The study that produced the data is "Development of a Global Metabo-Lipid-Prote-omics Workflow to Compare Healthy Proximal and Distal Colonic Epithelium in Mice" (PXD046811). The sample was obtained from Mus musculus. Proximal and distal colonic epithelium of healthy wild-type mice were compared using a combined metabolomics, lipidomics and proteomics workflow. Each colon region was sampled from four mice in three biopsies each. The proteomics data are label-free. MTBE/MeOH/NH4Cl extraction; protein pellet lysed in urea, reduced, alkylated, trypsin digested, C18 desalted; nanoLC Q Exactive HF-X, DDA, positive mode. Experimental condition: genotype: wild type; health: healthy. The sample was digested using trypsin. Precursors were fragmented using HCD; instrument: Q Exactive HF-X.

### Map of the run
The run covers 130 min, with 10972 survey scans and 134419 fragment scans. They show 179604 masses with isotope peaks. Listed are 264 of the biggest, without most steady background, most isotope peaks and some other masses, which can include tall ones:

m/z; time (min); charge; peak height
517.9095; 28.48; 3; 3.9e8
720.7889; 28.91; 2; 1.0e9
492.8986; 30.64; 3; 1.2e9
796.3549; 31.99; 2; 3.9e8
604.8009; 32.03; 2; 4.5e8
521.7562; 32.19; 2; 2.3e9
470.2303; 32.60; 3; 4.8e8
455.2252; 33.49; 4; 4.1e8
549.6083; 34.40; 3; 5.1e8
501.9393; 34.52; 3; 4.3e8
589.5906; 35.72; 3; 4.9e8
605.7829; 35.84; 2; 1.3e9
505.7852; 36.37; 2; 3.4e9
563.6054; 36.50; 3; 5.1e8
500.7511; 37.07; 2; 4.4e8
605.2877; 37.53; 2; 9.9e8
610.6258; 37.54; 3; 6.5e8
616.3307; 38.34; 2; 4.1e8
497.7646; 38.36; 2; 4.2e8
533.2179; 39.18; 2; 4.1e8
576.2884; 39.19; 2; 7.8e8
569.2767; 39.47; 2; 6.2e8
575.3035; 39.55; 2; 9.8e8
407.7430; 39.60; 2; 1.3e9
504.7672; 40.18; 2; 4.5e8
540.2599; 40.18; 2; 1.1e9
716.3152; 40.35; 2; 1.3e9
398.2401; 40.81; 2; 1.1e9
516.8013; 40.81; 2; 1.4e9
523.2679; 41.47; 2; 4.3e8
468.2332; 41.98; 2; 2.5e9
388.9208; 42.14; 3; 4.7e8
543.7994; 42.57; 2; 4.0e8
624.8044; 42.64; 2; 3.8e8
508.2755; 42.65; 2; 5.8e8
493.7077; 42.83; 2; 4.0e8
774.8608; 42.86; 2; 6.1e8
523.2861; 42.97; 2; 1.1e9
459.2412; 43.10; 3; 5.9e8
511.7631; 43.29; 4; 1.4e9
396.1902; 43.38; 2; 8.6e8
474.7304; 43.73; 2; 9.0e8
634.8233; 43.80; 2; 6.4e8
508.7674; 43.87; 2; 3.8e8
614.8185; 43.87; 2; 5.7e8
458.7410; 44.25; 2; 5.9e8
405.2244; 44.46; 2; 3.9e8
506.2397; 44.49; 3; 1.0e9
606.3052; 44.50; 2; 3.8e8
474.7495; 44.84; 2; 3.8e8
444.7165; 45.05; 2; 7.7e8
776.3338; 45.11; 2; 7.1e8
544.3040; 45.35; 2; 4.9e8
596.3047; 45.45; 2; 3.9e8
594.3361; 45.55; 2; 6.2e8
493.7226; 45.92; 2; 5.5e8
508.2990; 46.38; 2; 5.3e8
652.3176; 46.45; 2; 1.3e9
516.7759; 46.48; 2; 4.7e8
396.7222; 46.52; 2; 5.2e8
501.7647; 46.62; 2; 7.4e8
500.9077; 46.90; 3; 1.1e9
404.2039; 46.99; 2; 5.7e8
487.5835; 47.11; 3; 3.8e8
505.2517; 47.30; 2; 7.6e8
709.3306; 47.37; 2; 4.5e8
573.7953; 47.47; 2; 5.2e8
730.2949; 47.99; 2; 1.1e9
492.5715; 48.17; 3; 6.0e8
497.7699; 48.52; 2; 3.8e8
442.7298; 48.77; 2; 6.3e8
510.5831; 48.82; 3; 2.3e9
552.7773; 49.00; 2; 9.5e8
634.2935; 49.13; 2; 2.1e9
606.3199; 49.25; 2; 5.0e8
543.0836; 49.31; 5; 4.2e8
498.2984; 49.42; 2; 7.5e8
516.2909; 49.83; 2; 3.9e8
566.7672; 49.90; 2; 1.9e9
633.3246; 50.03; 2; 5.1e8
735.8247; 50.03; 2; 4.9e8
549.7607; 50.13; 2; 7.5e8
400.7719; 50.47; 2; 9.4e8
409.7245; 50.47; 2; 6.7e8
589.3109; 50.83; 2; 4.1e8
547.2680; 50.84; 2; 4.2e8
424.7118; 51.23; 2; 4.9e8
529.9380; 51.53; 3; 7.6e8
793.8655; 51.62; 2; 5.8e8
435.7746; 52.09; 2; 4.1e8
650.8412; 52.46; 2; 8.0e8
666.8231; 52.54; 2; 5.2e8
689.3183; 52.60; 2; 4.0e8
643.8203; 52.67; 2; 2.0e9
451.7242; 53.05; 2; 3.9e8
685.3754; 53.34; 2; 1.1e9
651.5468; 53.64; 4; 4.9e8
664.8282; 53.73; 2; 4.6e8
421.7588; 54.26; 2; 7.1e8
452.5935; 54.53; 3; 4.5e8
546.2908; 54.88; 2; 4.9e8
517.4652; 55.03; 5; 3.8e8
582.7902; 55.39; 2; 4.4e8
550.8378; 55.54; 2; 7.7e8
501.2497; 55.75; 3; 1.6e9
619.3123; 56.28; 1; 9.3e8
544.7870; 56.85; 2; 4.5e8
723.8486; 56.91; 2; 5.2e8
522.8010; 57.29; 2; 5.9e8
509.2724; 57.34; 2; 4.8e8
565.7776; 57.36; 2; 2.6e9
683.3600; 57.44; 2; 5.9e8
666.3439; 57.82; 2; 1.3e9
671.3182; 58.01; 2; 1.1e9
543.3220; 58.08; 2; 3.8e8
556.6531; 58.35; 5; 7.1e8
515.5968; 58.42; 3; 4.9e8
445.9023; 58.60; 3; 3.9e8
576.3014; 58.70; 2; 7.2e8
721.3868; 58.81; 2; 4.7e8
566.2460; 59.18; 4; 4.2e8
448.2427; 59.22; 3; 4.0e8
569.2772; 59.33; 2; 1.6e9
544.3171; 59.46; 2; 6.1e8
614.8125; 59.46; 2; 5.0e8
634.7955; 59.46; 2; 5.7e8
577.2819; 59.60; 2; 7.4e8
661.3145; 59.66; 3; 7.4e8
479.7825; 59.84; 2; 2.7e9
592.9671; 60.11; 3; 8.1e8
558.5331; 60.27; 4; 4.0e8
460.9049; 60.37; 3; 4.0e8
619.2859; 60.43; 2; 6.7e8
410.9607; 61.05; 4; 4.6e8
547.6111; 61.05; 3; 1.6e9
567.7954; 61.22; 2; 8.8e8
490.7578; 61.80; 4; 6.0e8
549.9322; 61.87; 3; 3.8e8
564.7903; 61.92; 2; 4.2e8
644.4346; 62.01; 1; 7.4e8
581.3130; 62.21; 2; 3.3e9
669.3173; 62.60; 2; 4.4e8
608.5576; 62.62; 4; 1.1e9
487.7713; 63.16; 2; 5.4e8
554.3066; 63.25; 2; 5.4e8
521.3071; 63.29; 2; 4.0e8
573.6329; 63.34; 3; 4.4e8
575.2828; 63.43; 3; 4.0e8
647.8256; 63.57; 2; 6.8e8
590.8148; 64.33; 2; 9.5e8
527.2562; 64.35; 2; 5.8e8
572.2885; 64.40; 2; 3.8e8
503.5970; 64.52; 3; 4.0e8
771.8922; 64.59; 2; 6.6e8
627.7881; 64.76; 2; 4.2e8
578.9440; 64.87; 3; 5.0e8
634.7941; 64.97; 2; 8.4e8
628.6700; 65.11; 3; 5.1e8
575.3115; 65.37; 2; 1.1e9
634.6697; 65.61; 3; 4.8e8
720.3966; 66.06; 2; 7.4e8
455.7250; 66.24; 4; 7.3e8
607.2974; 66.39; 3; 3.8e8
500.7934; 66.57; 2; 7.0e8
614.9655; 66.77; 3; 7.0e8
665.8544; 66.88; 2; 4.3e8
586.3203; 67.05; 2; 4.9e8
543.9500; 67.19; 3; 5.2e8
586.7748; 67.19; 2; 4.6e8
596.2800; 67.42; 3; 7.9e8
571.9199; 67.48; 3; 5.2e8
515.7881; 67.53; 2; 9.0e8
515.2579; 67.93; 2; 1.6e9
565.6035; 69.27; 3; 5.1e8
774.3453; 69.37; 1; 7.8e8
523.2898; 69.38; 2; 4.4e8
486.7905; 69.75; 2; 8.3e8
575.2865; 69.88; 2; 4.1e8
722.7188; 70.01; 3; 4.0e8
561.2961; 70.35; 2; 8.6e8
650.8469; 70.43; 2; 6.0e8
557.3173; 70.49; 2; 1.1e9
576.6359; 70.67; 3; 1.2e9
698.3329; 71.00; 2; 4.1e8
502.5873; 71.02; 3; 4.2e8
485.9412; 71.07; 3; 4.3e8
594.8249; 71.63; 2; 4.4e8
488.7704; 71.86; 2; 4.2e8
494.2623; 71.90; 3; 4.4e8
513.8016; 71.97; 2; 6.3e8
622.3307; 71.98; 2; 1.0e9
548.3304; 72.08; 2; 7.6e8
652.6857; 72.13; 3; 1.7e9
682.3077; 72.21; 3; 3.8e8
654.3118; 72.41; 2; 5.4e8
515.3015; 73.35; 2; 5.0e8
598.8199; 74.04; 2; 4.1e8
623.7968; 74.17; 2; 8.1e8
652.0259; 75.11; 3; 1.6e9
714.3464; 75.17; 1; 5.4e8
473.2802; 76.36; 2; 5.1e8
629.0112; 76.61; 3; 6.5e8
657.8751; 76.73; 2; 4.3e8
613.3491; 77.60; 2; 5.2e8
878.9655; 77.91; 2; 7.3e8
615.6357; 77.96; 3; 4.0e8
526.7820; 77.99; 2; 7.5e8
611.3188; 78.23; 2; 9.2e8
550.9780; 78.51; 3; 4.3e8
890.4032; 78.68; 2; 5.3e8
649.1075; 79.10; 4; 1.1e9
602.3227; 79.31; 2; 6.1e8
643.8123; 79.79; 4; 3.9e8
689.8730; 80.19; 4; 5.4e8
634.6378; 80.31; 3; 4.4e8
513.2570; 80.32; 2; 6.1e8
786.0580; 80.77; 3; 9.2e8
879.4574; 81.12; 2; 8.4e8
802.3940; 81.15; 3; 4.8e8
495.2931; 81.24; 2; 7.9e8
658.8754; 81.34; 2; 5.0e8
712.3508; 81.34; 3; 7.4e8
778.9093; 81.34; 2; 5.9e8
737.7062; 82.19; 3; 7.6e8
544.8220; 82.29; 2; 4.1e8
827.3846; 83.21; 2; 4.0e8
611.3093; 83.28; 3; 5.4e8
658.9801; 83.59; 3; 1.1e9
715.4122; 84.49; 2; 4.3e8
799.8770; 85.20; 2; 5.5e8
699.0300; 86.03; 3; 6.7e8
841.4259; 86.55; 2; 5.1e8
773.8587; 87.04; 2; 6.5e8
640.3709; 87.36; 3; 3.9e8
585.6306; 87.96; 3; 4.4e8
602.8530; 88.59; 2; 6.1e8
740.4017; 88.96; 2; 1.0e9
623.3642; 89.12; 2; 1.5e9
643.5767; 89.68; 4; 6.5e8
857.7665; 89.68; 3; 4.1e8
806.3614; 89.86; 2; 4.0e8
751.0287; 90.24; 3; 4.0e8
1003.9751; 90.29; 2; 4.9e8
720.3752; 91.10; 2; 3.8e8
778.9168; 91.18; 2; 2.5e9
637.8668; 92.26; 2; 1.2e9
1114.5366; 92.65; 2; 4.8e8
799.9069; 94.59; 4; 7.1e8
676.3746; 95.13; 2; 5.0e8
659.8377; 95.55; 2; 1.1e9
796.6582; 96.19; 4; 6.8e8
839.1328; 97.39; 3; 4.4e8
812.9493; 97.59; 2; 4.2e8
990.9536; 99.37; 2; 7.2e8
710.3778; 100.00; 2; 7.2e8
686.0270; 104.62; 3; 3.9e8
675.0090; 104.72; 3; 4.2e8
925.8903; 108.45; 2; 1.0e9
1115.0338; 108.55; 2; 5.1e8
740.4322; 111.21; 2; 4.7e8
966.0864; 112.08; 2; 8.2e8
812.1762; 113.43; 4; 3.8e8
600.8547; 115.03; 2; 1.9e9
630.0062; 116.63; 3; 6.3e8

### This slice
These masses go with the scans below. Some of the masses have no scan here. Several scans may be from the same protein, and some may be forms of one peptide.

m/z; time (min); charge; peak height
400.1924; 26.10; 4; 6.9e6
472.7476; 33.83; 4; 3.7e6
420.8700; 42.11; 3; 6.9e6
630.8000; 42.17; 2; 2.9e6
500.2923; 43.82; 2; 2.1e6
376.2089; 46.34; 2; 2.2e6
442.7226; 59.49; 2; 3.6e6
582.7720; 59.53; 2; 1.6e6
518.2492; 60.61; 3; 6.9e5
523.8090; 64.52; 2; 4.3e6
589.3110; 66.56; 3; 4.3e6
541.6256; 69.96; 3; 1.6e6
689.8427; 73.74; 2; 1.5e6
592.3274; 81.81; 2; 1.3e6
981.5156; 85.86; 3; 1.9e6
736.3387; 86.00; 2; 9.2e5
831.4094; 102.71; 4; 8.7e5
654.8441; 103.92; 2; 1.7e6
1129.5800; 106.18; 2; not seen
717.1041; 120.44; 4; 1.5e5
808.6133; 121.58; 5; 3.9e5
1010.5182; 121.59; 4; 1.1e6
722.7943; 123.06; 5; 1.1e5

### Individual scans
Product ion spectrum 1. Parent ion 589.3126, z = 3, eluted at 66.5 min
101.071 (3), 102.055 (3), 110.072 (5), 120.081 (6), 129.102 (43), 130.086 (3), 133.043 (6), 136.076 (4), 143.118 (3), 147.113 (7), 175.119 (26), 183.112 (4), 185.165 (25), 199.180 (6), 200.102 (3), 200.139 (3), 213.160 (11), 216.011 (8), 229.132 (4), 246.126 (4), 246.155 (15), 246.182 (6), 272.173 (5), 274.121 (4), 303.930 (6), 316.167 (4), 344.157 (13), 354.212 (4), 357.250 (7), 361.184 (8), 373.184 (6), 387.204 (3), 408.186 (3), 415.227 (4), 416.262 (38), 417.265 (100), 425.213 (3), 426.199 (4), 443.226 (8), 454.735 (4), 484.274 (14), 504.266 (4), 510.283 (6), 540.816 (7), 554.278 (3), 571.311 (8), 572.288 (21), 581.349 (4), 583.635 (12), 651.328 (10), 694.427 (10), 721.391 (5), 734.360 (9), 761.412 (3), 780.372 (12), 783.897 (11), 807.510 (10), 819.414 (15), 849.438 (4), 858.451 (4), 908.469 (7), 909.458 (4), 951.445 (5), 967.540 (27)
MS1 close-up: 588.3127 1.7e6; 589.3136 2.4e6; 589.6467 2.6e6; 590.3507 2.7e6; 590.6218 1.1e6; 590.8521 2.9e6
Matched peaks: {"y1": 175.119, "y2": 272.173, "y4": 504.266, "y5": 651.328, "y6": 780.372, "y7": 908.469, "y7++": 454.735, "y12++": 734.360, "y13++": 783.897, "y14++": 819.414, "b2": 200.139, "b8": 858.451, "b2-NH3": 183.112, "p-NH3+++": 583.635, "imm(E)": 102.055, "imm(F)": 120.081}
Candidates, best first: {"KAVTEETVKEFMTPR": "99%"}
Protein: Tryptophan--tRNA ligase, cytoplasmic (Wars1, P32921)

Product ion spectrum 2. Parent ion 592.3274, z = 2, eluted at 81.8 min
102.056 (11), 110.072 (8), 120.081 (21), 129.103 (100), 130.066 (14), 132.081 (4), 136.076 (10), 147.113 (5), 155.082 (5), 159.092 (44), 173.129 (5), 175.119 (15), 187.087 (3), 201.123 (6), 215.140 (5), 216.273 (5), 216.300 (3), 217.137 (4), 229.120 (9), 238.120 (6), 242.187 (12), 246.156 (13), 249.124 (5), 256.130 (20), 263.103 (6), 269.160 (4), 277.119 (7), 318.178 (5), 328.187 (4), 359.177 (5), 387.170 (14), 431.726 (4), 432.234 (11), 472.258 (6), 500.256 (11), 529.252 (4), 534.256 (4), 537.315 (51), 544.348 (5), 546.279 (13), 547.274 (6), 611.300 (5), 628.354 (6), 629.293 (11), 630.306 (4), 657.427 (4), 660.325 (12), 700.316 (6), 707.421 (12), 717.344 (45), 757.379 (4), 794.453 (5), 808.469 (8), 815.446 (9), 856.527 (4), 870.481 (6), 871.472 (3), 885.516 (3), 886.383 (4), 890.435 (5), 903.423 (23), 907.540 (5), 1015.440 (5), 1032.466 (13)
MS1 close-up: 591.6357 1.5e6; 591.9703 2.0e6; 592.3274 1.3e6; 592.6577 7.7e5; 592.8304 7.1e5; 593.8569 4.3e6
Matched peaks: nothing assigned
Candidates, best first: none found
Seems to contain ions of: LKPGTMIEWGNNWAR/3 at m/z 591.63, with y1 175.119, b2 242.187, y2 246.156, y3 432.234, y4 546.279, y5 660.325, y6 717.344, b8 870.481, y7 903.423, y8 1032.466

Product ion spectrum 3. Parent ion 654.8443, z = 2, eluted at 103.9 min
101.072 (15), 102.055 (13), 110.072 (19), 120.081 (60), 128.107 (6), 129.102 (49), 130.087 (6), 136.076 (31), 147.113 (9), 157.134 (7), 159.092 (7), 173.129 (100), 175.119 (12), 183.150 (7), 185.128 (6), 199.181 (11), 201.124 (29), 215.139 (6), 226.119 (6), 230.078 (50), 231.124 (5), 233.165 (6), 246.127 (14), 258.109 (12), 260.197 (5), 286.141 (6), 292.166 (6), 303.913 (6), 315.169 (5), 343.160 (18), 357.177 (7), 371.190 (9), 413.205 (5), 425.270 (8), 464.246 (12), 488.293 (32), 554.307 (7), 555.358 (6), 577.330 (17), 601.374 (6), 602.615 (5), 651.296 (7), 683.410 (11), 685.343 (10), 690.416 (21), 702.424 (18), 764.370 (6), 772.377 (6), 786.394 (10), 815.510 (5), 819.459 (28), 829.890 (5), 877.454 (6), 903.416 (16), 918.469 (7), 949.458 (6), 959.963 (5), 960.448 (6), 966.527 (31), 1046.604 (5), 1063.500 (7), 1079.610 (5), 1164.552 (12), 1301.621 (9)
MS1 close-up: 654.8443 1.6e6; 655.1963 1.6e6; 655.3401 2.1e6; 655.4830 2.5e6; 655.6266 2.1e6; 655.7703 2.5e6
Matched peaks: {"y1": 175.119, "y4": 464.246, "y5": 577.330, "y6": 690.416, "y7": 819.459, "y8": 966.527, "y9": 1079.610, "b2": 230.078, "b3": 343.160, "a3": 315.169, "imm(E)": 102.055, "imm(F)": 120.081}
Candidates, best first: {"DNLFEIITTSR": "99%"}
Protein: Pleckstrin homology domain-containing family A member 2 (Plekha2, Q9ERS5)
Looks chimeric with: KELLAQFSSGSLTLPMLK/3 at m/z 655.04, with y1 147.113, y2 260.197, y4 488.293, y5 601.374, b6 683.410, y6 702.424, y7 815.510

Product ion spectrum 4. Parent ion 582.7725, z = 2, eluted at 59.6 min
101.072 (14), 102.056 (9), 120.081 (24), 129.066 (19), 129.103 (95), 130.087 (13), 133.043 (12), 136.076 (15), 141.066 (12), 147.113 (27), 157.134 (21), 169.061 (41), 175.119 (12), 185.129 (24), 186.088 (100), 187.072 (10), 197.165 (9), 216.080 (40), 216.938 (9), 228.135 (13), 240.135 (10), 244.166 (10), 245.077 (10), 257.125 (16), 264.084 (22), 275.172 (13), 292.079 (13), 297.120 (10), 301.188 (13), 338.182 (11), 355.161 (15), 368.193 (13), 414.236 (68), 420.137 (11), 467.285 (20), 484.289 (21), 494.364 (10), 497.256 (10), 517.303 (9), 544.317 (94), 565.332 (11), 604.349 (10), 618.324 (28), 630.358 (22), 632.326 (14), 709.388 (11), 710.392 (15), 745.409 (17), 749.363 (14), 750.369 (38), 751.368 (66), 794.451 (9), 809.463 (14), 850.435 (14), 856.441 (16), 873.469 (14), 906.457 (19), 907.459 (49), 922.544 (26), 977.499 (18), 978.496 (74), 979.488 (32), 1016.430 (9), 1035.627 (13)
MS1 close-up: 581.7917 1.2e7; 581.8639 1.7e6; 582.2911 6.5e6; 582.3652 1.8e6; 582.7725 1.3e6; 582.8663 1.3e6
Matched peaks: {"y1": 147.113, "y2": 275.172, "y4": 517.303, "y5": 632.326, "y6": 745.409, "y7": 873.469, "b2": 292.079, "b3": 420.137, "y1-H2O": 129.103, "y1-NH3": 130.087, "y7-NH3": 856.441, "a1": 133.043, "a2": 264.084, "imm(Q)": 101.072, "imm(E)": 102.056}
Candidates, best first: {"C(cam)MQLDLEQK": "90%"}
Protein: Tripartite motif-containing protein 16 (Trim16, Q99PP9)

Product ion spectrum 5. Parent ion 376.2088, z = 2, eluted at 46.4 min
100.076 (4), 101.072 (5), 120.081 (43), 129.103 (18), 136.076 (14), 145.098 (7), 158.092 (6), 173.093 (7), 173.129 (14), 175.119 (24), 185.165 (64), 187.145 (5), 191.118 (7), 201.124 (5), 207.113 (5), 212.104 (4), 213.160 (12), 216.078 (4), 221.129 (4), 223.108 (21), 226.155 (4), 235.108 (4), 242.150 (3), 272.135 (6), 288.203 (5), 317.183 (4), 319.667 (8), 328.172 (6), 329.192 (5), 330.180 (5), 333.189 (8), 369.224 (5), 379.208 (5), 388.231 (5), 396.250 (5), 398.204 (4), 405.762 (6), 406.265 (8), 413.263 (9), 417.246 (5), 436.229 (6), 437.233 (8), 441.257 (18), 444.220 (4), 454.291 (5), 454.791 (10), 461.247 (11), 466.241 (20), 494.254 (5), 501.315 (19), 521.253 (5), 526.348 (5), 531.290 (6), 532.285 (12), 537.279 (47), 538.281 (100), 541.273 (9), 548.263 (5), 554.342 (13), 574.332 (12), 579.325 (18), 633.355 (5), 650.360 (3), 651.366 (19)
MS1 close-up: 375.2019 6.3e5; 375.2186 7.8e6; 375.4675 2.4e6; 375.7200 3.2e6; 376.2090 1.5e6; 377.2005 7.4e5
Matched peaks: {"y1": 175.119, "y3": 379.208, "y4": 466.241, "y5": 579.325, "b2": 173.093, "y1-NH3": 158.092, "a2": 145.098, "imm(F)": 120.081}
Candidates, best first: {"ATLSGFR": "90%"}
Protein: Beta-galactoside alpha-2,6-sialyltransferase 1 (St6gal1, Q64685)

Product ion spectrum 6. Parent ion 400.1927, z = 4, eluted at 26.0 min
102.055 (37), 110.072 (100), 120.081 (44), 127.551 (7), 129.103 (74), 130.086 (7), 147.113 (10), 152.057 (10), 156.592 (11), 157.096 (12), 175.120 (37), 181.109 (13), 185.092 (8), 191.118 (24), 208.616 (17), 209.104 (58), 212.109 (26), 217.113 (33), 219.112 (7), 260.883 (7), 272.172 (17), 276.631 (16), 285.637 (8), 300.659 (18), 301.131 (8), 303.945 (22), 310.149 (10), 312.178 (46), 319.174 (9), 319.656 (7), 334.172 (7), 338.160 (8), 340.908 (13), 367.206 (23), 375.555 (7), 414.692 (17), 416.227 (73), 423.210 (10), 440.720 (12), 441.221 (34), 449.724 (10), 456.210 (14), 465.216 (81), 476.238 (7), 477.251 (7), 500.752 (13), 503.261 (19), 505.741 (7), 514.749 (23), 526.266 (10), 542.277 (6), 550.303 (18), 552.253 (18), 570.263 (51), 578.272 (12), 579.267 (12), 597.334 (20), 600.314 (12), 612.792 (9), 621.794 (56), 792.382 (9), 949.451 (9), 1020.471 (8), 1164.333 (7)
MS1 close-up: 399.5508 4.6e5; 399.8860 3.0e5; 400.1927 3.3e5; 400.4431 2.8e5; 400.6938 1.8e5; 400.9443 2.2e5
Matched peaks: {"y1": 175.120, "y2": 312.178, "y2++": 156.592, "y3": 441.221, "y4": 570.263, "y4++": 285.637, "y10++": 578.272, "y11++": 621.794, "b2": 209.104, "b8++": 414.692, "b9++": 465.216, "b10++": 514.749, "b11++": 579.267, "y3-H2O": 423.210, "y3-H2O++": 212.109, "y4-H2O": 552.253, "y4-H2O++": 276.631, "y11-H2O++": 612.792, "b3-H2O": 338.160, "b9-H2O++": 456.210, "b10-H2O++": 505.741, "a2": 181.109, "internal-AF-CO": 191.118, "internal-AF": 219.112, "imm(E)": 102.055, "imm(H)": 110.072, "imm(F)": 120.081}
Candidates, best first: {"HAFSGGRDTVEEHR": "99%"}
Protein: Tryptophan--tRNA ligase, cytoplasmic (Wars1, P32921)

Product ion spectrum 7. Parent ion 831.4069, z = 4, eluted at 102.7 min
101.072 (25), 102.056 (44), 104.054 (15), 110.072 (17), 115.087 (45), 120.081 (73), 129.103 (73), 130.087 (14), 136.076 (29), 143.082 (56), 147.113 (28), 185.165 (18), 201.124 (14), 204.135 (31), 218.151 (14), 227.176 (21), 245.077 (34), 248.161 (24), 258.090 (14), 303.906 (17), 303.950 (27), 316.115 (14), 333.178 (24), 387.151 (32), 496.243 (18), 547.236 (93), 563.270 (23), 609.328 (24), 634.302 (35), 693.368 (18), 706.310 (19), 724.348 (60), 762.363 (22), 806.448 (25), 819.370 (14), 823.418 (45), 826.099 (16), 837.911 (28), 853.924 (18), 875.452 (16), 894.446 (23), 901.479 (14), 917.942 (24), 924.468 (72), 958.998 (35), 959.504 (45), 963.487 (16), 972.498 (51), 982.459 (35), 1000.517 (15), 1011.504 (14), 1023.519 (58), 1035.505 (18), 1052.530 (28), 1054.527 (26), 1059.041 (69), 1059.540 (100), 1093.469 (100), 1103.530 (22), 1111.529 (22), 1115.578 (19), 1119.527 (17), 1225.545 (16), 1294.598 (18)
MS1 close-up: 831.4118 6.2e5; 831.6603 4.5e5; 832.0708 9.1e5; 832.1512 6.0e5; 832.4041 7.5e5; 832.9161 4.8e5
Matched peaks: {"y1": 147.113, "y2": 248.161, "y9": 1093.469, "y9++": 547.236, "b17++": 901.479, "b18++": 958.998, "b19++": 1023.519, "b20++": 1059.041, "b21++": 1115.578, "y1-H2O": 129.103, "y1-NH3": 130.087, "a2": 185.165, "internal-DEA": 316.115, "imm(Q)": 101.072, "imm(E)": 102.056, "imm(M)": 104.054, "imm(H)": 110.072, "imm(F)": 120.081, "b18++ isotope": 959.504, "b20++ isotope": 1059.540}
Candidates, best first: {"VLAGLLHLGNVHFVDSEDEALPC(cam)QVMDDTK": "60%"}
Protein: Unconventional myosin-XIX (Myo19, Q5SV80), if the peptide is right
Looks chimeric with: AAEDYGVIKTDMFQTVDLYEGK/3 at m/z 831.73, with b2 143.082, y2 204.135, y3 333.178, b4 387.151, y4 496.243, y5 609.328, y6 724.348, y7 823.418, y8 924.468, y9 1052.530, b12 1294.598

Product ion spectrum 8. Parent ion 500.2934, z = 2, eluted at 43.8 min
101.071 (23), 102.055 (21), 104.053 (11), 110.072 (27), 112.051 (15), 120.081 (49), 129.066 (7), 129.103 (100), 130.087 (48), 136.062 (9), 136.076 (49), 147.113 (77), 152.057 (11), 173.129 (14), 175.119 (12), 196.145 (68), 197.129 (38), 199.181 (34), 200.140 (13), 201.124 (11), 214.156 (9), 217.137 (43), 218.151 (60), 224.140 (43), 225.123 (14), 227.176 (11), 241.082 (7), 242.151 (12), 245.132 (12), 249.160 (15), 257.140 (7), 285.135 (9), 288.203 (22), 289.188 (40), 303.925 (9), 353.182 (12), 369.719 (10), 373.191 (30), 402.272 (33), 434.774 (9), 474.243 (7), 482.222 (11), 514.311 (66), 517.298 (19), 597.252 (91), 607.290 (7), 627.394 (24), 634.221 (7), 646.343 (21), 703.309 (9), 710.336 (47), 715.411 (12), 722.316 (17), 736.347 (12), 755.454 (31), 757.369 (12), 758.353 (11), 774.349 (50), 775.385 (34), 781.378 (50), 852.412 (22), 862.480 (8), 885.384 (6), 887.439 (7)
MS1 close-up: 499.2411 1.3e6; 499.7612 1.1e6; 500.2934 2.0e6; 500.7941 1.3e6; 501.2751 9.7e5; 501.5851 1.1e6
Matched peaks: {"y1": 147.113, "y4": 514.311, "y5": 627.394, "y6": 755.454, "y7++": 434.774, "b2": 245.132, "b3": 373.191, "y1-H2O": 129.103, "y1-NH3": 130.087, "y6-NH3++": 369.719, "a2": 217.137, "imm(Q)": 101.071, "imm(M)": 104.053}
Candidates, best first: {"MLQIPNRK": "99%"}
Protein: Large ribosomal subunit protein bL17m (Mrpl17, Q9D8P4)

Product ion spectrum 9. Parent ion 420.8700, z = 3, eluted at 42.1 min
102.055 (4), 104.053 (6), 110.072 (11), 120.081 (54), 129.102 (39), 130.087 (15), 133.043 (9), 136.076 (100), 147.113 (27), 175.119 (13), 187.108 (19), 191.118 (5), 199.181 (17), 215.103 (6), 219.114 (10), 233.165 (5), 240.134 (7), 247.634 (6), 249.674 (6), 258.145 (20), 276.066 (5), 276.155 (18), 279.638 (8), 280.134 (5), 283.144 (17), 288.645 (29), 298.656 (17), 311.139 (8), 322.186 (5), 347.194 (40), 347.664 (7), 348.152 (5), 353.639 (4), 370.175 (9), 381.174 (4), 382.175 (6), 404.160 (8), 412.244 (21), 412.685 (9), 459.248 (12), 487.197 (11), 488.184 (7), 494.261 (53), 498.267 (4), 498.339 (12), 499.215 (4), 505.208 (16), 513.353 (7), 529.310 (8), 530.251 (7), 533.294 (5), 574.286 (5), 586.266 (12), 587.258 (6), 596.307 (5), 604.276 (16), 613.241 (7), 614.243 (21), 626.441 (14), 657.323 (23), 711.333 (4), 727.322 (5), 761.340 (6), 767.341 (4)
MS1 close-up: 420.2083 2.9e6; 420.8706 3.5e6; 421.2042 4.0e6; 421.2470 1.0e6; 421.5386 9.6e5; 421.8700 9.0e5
Matched peaks: {"y1": 147.113, "y2": 276.155, "y3": 347.194, "y4": 494.261, "y4++": 247.634, "y5": 657.323, "b2": 276.066, "b3": 404.160, "b4": 505.208, "b5": 604.276, "b6": 767.341, "y1-H2O": 129.102, "y1-NH3": 130.087, "y2-H2O": 258.145, "b4-H2O": 487.197, "b4-NH3": 488.184, "b5-H2O": 586.266, "a1": 133.043, "internal-FA-CO": 191.118, "internal-FA": 219.114, "internal-YF-CO": 283.144, "internal-YF": 311.139, "internal-YFA": 382.175, "imm(E)": 102.055, "imm(F)": 120.081, "imm(Y)": 136.076}
Candidates, best first: {"C(cam)DKTVYFAEK": "99%"}
Protein: Cysteine-rich protein 2 (Crip2, Q9DCT8)

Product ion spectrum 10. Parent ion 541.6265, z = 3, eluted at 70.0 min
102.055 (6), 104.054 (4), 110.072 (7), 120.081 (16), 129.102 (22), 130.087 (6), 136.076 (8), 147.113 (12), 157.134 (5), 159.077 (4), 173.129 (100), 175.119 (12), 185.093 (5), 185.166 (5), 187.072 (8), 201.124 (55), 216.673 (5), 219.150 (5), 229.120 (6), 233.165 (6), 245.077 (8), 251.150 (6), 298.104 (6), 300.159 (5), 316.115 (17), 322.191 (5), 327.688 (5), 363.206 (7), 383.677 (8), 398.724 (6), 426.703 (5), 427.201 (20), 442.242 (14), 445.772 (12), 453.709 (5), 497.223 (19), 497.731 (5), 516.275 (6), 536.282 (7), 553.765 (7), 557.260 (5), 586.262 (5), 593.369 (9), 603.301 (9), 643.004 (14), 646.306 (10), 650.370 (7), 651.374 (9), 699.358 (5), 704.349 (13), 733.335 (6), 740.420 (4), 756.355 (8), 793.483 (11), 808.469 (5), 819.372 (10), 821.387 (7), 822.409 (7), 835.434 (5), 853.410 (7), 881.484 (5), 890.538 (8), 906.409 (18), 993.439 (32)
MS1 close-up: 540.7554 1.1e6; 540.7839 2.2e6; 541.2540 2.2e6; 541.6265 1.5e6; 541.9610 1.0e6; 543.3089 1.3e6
Matched peaks: {"y1": 147.113, "y5": 593.369, "y7": 793.483, "y8": 890.538, "y8++": 445.772, "b6": 646.306, "b7": 733.335, "y1-H2O": 129.102, "y1-NH3": 130.087, "b5-H2O": 557.260, "imm(E)": 102.055, "imm(Y)": 136.076}
Candidates, best first: {"KTEDTASPSIYIGLK": "90%"}
Protein: Tripartite motif-containing protein 16 (Trim16, Q99PP9)
Looks chimeric with: SLEDALSSDTSGHFR/3 at m/z 541.25, with y1 175.119, b2 201.124, y5 603.301, y6 704.349, y7 819.372, y8 906.409, y9 993.439

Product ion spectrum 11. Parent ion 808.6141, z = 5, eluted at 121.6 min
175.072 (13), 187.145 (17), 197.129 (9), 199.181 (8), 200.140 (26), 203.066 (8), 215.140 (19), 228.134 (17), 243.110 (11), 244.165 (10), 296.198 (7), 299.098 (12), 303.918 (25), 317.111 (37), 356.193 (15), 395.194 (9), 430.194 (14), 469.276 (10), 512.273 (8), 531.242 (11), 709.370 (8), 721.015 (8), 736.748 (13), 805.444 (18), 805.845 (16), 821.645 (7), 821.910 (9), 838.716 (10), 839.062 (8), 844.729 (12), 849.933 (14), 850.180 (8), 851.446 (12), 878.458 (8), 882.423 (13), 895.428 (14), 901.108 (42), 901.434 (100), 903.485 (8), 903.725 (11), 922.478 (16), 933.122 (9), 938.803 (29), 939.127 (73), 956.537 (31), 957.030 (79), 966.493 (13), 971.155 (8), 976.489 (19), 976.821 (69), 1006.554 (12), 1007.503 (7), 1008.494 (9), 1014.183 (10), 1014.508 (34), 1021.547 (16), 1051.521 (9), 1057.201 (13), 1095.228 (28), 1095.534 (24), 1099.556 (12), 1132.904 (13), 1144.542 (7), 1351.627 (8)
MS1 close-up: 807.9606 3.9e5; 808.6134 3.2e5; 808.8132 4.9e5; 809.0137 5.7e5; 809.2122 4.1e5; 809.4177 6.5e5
Matched peaks: {"y2": 244.165, "y10": 1144.542, "y24+++": 901.108, "y25+++": 938.803, "y26+++": 976.489, "y27+++": 1014.183, "b2": 203.066, "b3": 317.111, "b4": 430.194, "b5": 531.242, "y4-H2O++": 228.134, "b3-H2O": 299.098, "a2": 175.072, "y24+++ isotope": 901.434}
Candidates, best first: {"DSNLTLLNQLLLGLQQDLHHNQDASLHSSC(cam)TVQTPK": "90%"}
Protein: Large ribosomal subunit protein bL17m (Mrpl17, Q9D8P4)

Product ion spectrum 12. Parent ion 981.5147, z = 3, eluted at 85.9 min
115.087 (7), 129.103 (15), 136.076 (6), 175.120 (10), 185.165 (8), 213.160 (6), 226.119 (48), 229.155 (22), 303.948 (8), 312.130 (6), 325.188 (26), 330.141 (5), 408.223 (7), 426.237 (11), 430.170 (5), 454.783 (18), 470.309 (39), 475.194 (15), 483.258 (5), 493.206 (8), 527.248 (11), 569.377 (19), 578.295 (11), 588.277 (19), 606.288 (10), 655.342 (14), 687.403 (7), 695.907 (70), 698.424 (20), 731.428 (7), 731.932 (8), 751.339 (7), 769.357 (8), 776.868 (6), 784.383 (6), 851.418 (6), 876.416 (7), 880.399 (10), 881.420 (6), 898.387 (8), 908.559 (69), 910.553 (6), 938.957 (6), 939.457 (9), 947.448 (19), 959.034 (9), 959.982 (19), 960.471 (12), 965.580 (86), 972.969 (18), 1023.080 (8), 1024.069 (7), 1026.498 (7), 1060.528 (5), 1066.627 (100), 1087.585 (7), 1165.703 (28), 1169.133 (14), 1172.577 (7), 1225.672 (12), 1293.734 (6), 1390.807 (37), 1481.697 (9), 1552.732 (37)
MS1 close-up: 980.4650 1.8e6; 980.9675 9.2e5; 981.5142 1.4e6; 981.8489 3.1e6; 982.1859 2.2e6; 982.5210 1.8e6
Matched peaks: {"y1": 175.120, "y4": 470.309, "y5": 569.377, "y6": 698.424, "y8": 908.559, "y8++": 454.783, "y9": 965.580, "y10": 1066.627, "y11": 1165.703, "y13": 1390.807, "y13++": 695.907, "y14++": 731.428, "y18++": 959.034, "y19++": 1023.080, "y20++": 1087.585, "y21++": 1169.133, "y22++": 1225.672, "b5": 330.141, "b6": 493.206, "b7": 606.288, "b8": 769.357, "b9": 898.387, "b10": 1026.498, "b14": 1481.697, "b15": 1552.732, "b15++": 776.868, "b18++": 938.957, "y13-NH3++": 687.403, "b5-H2O": 312.130, "b6-H2O": 475.194, "b7-H2O": 588.277, "b8-H2O": 751.339, "a7": 578.295, "internal-PQ": 226.119, "internal-PQV": 325.188, "internal-PQVT": 426.237, "internal-EKPQ": 483.258, "internal-SYIY": 527.248, "imm(Y)": 136.076, "y14++ isotope": 731.932, "b18++ isotope": 939.457}
Candidates, best first: {"GGAGSYIYEKPQTEAPQVTGPIEVPVVR": "99%"}
Protein: Cysteine-rich protein 2 (Crip2, Q9DCT8)

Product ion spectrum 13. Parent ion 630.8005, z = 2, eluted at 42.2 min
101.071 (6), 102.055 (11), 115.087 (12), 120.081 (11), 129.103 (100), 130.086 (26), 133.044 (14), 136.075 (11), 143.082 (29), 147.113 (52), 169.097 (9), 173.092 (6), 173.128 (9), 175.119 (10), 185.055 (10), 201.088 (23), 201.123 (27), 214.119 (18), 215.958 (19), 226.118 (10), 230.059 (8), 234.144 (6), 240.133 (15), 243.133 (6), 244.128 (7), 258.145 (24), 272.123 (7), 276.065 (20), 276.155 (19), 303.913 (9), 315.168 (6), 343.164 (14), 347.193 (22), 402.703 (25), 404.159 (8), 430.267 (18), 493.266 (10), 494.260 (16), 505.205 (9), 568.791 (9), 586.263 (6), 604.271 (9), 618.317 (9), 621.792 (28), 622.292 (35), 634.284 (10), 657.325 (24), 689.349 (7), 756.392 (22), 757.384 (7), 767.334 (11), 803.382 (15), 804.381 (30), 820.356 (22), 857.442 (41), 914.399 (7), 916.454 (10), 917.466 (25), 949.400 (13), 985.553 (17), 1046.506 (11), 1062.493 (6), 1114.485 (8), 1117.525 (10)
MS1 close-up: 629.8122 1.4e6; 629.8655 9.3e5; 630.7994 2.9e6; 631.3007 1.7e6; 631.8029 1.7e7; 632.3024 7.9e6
The same neutral mass as scan 9, in a different charge state and at about the same time. Recurring here: scan 9's b4, b5, b6, y1, y2, y3, y4 and y5.
Matched peaks: {"y1": 147.113, "y2": 276.155, "y3": 347.193, "y4": 494.260, "y5": 657.325, "y6": 756.392, "y7": 857.442, "y8": 985.553, "y8++": 493.266, "b2": 276.065, "b3": 404.159, "b4": 505.205, "b5": 604.271, "b6": 767.334, "b7": 914.399, "b9": 1114.485, "y1-H2O": 129.103, "y1-NH3": 130.086, "y2-H2O": 258.145, "b5-H2O": 586.263, "a1": 133.044, "p-H2O++": 621.792, "p-NH3++": 622.292, "internal-AE-CO": 173.092, "internal-TV-CO": 173.128, "internal-AE": 201.088, "internal-TV": 201.123, "internal-DK": 244.128, "imm(E)": 102.055, "imm(F)": 120.081, "imm(Y)": 136.075}
Candidates, best first: {"C(cam)DKTVYFAEK": "99%"}
Protein: Cysteine-rich protein 2 (Crip2, Q9DCT8)

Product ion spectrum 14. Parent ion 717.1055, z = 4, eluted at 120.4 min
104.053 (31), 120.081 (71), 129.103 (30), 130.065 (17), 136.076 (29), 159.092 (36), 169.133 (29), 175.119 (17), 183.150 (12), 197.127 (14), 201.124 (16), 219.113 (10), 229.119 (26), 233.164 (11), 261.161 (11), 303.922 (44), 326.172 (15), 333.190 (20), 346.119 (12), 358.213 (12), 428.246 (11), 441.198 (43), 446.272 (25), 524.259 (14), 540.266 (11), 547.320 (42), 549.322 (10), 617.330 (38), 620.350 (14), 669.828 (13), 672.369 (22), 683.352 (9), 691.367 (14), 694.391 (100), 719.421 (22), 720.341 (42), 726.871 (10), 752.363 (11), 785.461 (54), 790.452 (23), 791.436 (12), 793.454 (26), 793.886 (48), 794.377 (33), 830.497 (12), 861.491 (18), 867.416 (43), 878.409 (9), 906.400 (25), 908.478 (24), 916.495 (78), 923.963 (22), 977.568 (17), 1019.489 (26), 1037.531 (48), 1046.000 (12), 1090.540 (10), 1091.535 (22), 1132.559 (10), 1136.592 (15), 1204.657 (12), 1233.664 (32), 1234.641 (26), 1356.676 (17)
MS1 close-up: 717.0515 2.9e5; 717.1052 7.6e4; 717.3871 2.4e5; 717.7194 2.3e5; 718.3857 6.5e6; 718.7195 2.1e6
Matched peaks: {"y1": 175.119, "y3": 524.259, "y5": 752.363, "y10++": 669.828, "y11++": 720.341, "y12++": 793.886, "y13++": 867.416, "y14++": 923.963, "b7": 906.400, "b8": 1019.489, "b9": 1132.559, "a7": 878.409, "imm(F)": 120.081, "imm(Y)": 136.076, "imm(W)": 159.092}
Candidates, best first: {"KEDFAEWLLFFTNTENKDIYWR": "90%"}
Protein: Calcium uptake protein 2, mitochondrial (Micu2, Q8CD10)

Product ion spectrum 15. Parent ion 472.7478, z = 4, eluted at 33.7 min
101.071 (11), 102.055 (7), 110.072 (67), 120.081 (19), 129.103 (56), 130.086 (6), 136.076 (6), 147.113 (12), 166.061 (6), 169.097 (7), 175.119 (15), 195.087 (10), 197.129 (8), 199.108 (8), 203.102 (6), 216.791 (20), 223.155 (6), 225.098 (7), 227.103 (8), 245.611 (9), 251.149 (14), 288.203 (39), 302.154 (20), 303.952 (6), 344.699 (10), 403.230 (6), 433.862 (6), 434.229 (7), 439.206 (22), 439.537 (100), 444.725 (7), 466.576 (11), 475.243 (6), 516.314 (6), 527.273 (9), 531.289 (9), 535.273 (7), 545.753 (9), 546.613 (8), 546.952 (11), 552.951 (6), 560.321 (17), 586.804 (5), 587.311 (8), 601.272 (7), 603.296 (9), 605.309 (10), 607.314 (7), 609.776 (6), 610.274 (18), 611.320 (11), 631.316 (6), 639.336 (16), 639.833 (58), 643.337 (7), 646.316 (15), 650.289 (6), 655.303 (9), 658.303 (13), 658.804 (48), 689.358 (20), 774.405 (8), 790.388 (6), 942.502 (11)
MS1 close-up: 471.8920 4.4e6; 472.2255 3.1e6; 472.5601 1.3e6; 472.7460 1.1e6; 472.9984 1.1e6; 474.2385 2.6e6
Matched peaks: {"y1": 175.119, "y2": 288.203, "y3": 403.230, "y4": 531.289, "y5": 646.316, "y6": 774.405, "y8": 942.502, "y10++": 586.804, "y11++": 643.337, "y14+++": 546.613, "b2": 251.149, "b4": 475.243, "b5": 603.296, "b5++": 302.154, "y9-H2O++": 527.273, "a2": 223.155, "internal-PAKDQD": 655.303, "imm(Q)": 101.071, "imm(E)": 102.055, "imm(H)": 110.072, "y14+++ isotope": 546.952}
Candidates, best first: {"LHSHQLTEPAKDQDLR": "99%"}
Protein: Tripartite motif-containing protein 16 (Trim16, Q99PP9)

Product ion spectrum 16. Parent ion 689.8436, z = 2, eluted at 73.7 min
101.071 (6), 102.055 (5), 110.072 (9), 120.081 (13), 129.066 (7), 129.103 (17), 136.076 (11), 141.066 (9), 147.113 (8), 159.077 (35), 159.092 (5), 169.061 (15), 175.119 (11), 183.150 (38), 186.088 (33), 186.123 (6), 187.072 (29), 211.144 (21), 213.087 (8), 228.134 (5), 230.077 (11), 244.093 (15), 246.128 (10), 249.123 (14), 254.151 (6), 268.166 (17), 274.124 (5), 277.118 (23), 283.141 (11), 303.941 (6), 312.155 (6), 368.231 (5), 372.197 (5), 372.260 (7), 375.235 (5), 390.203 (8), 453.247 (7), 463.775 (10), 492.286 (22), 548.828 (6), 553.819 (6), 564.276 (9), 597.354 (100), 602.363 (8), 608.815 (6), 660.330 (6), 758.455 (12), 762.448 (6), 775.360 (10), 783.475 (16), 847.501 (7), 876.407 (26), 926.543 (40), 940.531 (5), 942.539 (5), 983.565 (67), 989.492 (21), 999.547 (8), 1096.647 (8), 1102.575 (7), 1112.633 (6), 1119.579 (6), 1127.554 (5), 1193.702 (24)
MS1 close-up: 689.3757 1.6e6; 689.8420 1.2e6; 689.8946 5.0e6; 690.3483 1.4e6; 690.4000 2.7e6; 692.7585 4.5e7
Matched peaks: {"y1": 175.119, "y5": 660.330, "y6": 775.360, "y7": 876.407, "y8": 989.492, "y9": 1102.575, "b2": 277.118, "b3": 390.203, "b3-H2O": 372.197, "a1": 102.055, "a2": 249.123, "imm(Q)": 101.071, "imm(F)": 120.081}
Candidates, best first: {"EFILTDEEVQR": "90%"}
Protein: Vitamin D3 receptor (Vdr, P48281)

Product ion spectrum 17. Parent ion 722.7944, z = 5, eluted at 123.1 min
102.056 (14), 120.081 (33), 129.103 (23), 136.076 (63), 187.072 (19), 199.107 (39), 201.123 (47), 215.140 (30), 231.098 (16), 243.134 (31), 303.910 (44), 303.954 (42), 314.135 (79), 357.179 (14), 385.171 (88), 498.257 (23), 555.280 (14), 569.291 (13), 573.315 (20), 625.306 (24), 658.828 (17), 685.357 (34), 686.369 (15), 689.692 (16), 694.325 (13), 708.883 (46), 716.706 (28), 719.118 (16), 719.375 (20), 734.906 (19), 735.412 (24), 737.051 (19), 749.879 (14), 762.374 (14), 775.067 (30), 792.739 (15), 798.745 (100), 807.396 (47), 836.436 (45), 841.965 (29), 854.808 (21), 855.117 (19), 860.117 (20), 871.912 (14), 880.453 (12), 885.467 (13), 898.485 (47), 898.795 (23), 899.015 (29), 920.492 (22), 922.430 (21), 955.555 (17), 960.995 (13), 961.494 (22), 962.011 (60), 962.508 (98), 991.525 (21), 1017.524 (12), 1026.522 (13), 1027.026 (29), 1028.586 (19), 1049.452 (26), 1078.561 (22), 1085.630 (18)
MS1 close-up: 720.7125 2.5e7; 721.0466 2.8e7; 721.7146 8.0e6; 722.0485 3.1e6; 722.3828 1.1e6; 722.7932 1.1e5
Matched peaks: {"y5+++": 201.123, "y13++": 734.906, "y15++": 841.965, "y18++": 1028.586, "y22+++": 854.808, "b7": 685.357, "b9": 885.467, "y1-H2O": 129.103, "y10-NH3++": 555.280, "p-NH3^5": 719.375, "imm(E)": 102.056, "imm(F)": 120.081, "imm(Y)": 136.076, "y13++ isotope": 735.412}
Candidates, best first: {"DLGDKGVISYTEYLFLLTILTKPHSGFHVAFK": "60%"}
Protein: Calcium uptake protein 2, mitochondrial (Micu2, Q8CD10), if the peptide is right

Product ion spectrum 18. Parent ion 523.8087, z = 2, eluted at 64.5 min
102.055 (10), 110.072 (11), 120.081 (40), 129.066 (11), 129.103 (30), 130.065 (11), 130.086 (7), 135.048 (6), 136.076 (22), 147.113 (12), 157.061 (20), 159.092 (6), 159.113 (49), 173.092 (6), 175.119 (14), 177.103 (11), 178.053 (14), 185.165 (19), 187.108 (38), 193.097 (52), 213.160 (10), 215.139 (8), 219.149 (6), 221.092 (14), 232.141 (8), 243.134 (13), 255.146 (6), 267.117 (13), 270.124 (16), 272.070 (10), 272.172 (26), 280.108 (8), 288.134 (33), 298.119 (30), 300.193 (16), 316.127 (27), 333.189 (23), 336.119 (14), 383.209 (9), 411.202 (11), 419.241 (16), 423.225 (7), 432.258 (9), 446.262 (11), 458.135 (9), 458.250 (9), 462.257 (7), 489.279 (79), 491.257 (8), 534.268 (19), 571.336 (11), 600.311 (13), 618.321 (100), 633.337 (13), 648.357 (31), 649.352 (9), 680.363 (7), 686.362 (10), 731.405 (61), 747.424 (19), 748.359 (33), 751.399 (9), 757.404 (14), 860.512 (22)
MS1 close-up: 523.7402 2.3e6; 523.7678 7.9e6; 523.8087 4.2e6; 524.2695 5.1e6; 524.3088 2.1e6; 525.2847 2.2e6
Matched peaks: {"y1": 147.113, "y4": 462.257, "y6": 648.357, "y7": 747.424, "y8": 860.512, "b2": 187.108, "b3": 300.193, "y1-H2O": 129.103, "y1-NH3": 130.086, "a2": 159.113, "imm(E)": 102.055}
Candidates, best first: {"SVLVSVSEVK": "99%"}
Protein: Tripartite motif-containing protein 16 (Trim16, Q99PP9)
Looks chimeric with: EWIEGVTGR/2 at m/z 523.77, with y1 175.119, y2 232.141, b2 316.127, y3 333.189, y4 432.258, y5 489.279, y6 618.321, y7 731.405

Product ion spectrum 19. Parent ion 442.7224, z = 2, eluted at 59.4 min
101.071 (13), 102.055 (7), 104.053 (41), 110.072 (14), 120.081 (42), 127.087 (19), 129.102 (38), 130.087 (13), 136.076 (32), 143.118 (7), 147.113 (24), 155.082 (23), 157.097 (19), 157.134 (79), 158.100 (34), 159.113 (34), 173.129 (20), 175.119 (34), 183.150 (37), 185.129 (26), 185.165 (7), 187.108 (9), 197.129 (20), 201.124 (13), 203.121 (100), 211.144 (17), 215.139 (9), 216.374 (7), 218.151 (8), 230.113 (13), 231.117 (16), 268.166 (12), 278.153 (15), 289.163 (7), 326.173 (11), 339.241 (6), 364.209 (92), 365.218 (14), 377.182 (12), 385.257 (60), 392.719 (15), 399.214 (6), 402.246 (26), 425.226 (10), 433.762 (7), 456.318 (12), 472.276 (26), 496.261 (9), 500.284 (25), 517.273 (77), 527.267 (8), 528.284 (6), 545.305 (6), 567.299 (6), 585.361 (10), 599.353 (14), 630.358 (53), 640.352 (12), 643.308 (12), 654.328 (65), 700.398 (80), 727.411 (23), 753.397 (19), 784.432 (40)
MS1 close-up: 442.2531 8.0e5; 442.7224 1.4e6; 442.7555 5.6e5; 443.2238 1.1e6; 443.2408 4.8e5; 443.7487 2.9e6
Matched peaks: {"y1": 147.113, "y2": 278.153, "y3": 425.226, "y4": 496.261, "y5": 567.299, "y6": 654.328, "y7": 753.397, "b2": 231.117, "y1-H2O": 129.102, "y1-NH3": 130.087, "a2": 203.121, "internal-SAA": 230.113, "internal-SAAF": 377.182, "imm(M)": 104.053, "imm(F)": 120.081}
Candidates, best first: {"MVSAAFMK": "99%"}
Protein: DNA replication licensing factor MCM3 (Mcm3, P25206)
Looks chimeric with: AITVDPIR/2 at m/z 442.76, with y1 175.119, b2 185.129, y3 385.257, y4 500.284, y5 599.353, y6 700.398

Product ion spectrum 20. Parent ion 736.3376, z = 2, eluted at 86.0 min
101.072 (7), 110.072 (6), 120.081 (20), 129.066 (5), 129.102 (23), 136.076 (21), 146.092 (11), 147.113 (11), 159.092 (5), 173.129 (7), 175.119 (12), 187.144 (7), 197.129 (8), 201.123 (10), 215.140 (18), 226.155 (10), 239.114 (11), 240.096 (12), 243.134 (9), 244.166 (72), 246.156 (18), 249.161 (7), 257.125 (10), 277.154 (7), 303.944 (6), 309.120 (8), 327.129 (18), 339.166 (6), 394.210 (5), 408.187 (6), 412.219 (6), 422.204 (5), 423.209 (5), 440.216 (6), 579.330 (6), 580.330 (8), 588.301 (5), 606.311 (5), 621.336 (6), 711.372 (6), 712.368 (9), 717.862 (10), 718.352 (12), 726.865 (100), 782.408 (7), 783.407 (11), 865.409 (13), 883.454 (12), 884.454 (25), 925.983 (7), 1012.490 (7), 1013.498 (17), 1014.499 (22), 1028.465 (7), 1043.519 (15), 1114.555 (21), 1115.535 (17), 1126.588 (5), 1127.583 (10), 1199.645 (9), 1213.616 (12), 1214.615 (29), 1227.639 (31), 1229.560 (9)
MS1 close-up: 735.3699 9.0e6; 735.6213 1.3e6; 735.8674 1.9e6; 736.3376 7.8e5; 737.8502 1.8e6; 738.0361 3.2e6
Matched peaks: {"y1": 175.119, "y2": 246.156, "y5": 621.336, "y7": 865.409, "y8": 1028.465, "b2": 243.134, "y6-H2O": 718.352, "b3-H2O": 339.166, "a2": 215.140, "imm(F)": 120.081, "imm(Y)": 136.076}
Candidates, best first: {"ELNSYEDFLDAR": "99%"}
Protein: Leucyl-cystinyl aminopeptidase (Lnpep, Q8C129)

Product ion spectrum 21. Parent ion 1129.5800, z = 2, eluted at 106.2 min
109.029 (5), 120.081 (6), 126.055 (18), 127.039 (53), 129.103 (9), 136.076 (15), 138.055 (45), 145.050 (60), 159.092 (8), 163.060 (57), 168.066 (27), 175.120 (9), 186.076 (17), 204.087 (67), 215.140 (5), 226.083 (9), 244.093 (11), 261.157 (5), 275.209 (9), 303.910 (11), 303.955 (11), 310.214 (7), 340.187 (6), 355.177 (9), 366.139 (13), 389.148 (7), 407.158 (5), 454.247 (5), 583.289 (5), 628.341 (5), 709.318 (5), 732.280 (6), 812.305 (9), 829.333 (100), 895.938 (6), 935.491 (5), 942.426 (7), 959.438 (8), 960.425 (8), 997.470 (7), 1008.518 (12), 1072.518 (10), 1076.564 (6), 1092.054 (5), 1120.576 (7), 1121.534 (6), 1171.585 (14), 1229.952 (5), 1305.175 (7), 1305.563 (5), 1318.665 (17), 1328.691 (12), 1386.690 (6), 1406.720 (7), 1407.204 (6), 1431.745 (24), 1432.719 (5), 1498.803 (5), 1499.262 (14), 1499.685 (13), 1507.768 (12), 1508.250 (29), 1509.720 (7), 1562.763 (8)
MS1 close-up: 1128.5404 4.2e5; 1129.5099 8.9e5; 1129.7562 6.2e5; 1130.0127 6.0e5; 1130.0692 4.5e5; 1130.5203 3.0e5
Matched peaks: {"y2": 261.157, "y11": 1328.691, "y17++": 1008.518, "b3": 340.187, "y1-H2O": 129.103, "a2": 215.140, "p-H2O++": 1120.576, "imm(F)": 120.081, "imm(W)": 159.092}
Candidates, best first: {"ELPAWVSFPDVEKAEWLNK": "90%"}
Protein: Extended synaptotagmin-1 (Esyt1, Q3U7R1)

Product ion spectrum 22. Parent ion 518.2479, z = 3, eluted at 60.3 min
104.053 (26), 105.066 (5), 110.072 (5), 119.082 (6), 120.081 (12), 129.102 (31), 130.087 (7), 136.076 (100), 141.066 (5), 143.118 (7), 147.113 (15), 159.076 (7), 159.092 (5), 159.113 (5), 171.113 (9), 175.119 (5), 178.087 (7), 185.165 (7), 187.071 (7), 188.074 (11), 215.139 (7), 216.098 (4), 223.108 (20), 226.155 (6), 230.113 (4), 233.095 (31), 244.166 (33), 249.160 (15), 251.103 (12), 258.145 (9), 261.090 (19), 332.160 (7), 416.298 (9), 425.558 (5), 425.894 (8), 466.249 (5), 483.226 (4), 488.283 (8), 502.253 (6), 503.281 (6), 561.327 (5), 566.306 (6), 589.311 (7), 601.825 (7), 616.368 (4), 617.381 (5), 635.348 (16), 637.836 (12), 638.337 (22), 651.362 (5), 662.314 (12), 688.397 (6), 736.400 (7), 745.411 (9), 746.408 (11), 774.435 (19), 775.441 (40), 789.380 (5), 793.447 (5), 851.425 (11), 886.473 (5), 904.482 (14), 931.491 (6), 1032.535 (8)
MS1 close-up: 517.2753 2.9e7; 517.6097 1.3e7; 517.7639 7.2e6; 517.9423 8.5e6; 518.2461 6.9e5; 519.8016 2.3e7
Matched peaks: {"y1": 147.113, "y10++": 662.314, "b2": 230.113, "y1-H2O": 129.102, "y1-NH3": 130.087, "imm(M)": 104.053, "imm(F)": 120.081}
Candidates, best first: {"TQQDRPEIC(cam)FMK": "60%"}
Protein: Calcium-transporting ATPase type 2C member 1 (Atp2c1, Q80XR2), if the peptide is right

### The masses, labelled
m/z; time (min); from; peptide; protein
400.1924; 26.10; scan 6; HAFSGGRDTVEEHR; Wars1
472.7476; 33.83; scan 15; LHSHQLTEPAKDQDLR; Trim16
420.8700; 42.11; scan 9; C(cam)DKTVYFAEK; Crip2
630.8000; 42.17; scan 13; C(cam)DKTVYFAEK; Crip2
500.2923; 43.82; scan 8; MLQIPNRK; Mrpl17
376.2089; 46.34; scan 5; ATLSGFR; St6gal1
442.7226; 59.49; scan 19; MVSAAFMK; Mcm3
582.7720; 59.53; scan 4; C(cam)MQLDLEQK; Trim16
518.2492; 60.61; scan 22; TQQDRPEIC(cam)FMK (uncertain); Atp2c1, if the peptide is right
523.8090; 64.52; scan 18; SVLVSVSEVK; Trim16
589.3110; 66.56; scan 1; KAVTEETVKEFMTPR; Wars1
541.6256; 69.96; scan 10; KTEDTASPSIYIGLK; Trim16
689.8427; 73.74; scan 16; EFILTDEEVQR; Vdr
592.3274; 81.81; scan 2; not assigned; -
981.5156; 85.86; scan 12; GGAGSYIYEKPQTEAPQVTGPIEVPVVR; Crip2
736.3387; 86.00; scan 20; ELNSYEDFLDAR; Lnpep
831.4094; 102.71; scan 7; VLAGLLHLGNVHFVDSEDEALPC(cam)QVMDDTK (uncertain); Myo19, if the peptide is right
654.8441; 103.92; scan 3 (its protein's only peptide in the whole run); DNLFEIITTSR; Plekha2 (rests on one peptide)
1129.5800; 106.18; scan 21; ELPAWVSFPDVEKAEWLNK; Esyt1
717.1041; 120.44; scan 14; KEDFAEWLLFFTNTENKDIYWR; Micu2
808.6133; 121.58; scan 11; DSNLTLLNQLLLGLQQDLHHNQDASLHSSC(cam)TVQTPK; Mrpl17
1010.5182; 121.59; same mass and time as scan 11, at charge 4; DSNLTLLNQLLLGLQQDLHHNQDASLHSSC(cam)TVQTPK; Mrpl17
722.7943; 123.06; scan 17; DLGDKGVISYTEYLFLLTILTKPHSGFHVAFK (uncertain); Micu2, if the peptide is right

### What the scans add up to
- Scans 1 and 6: 2 peptides of Tryptophan--tRNA ligase, cytoplasmic (Wars1, P32921). These scans cover residues 379-392 and 454-468 of its 481 residues.
- Scans 4, 10, 15 and 18: 4 peptides of Tripartite motif-containing protein 16 (Trim16, Q99PP9). These scans cover residues 105-120, 170-178, 195-204 and 282-296 of its 556 residues.
- Scans 8 and 11: 2 peptides of Large ribosomal subunit protein bL17m (Mrpl17, Q9D8P4). These scans cover residues 107-114 and 140-175 of its 176 residues.
- Scans 9, 12 and 13: 2 peptides of Cysteine-rich protein 2 (Crip2, Q9DCT8). These scans cover residues 8-17 and 70-97 of its 208 residues.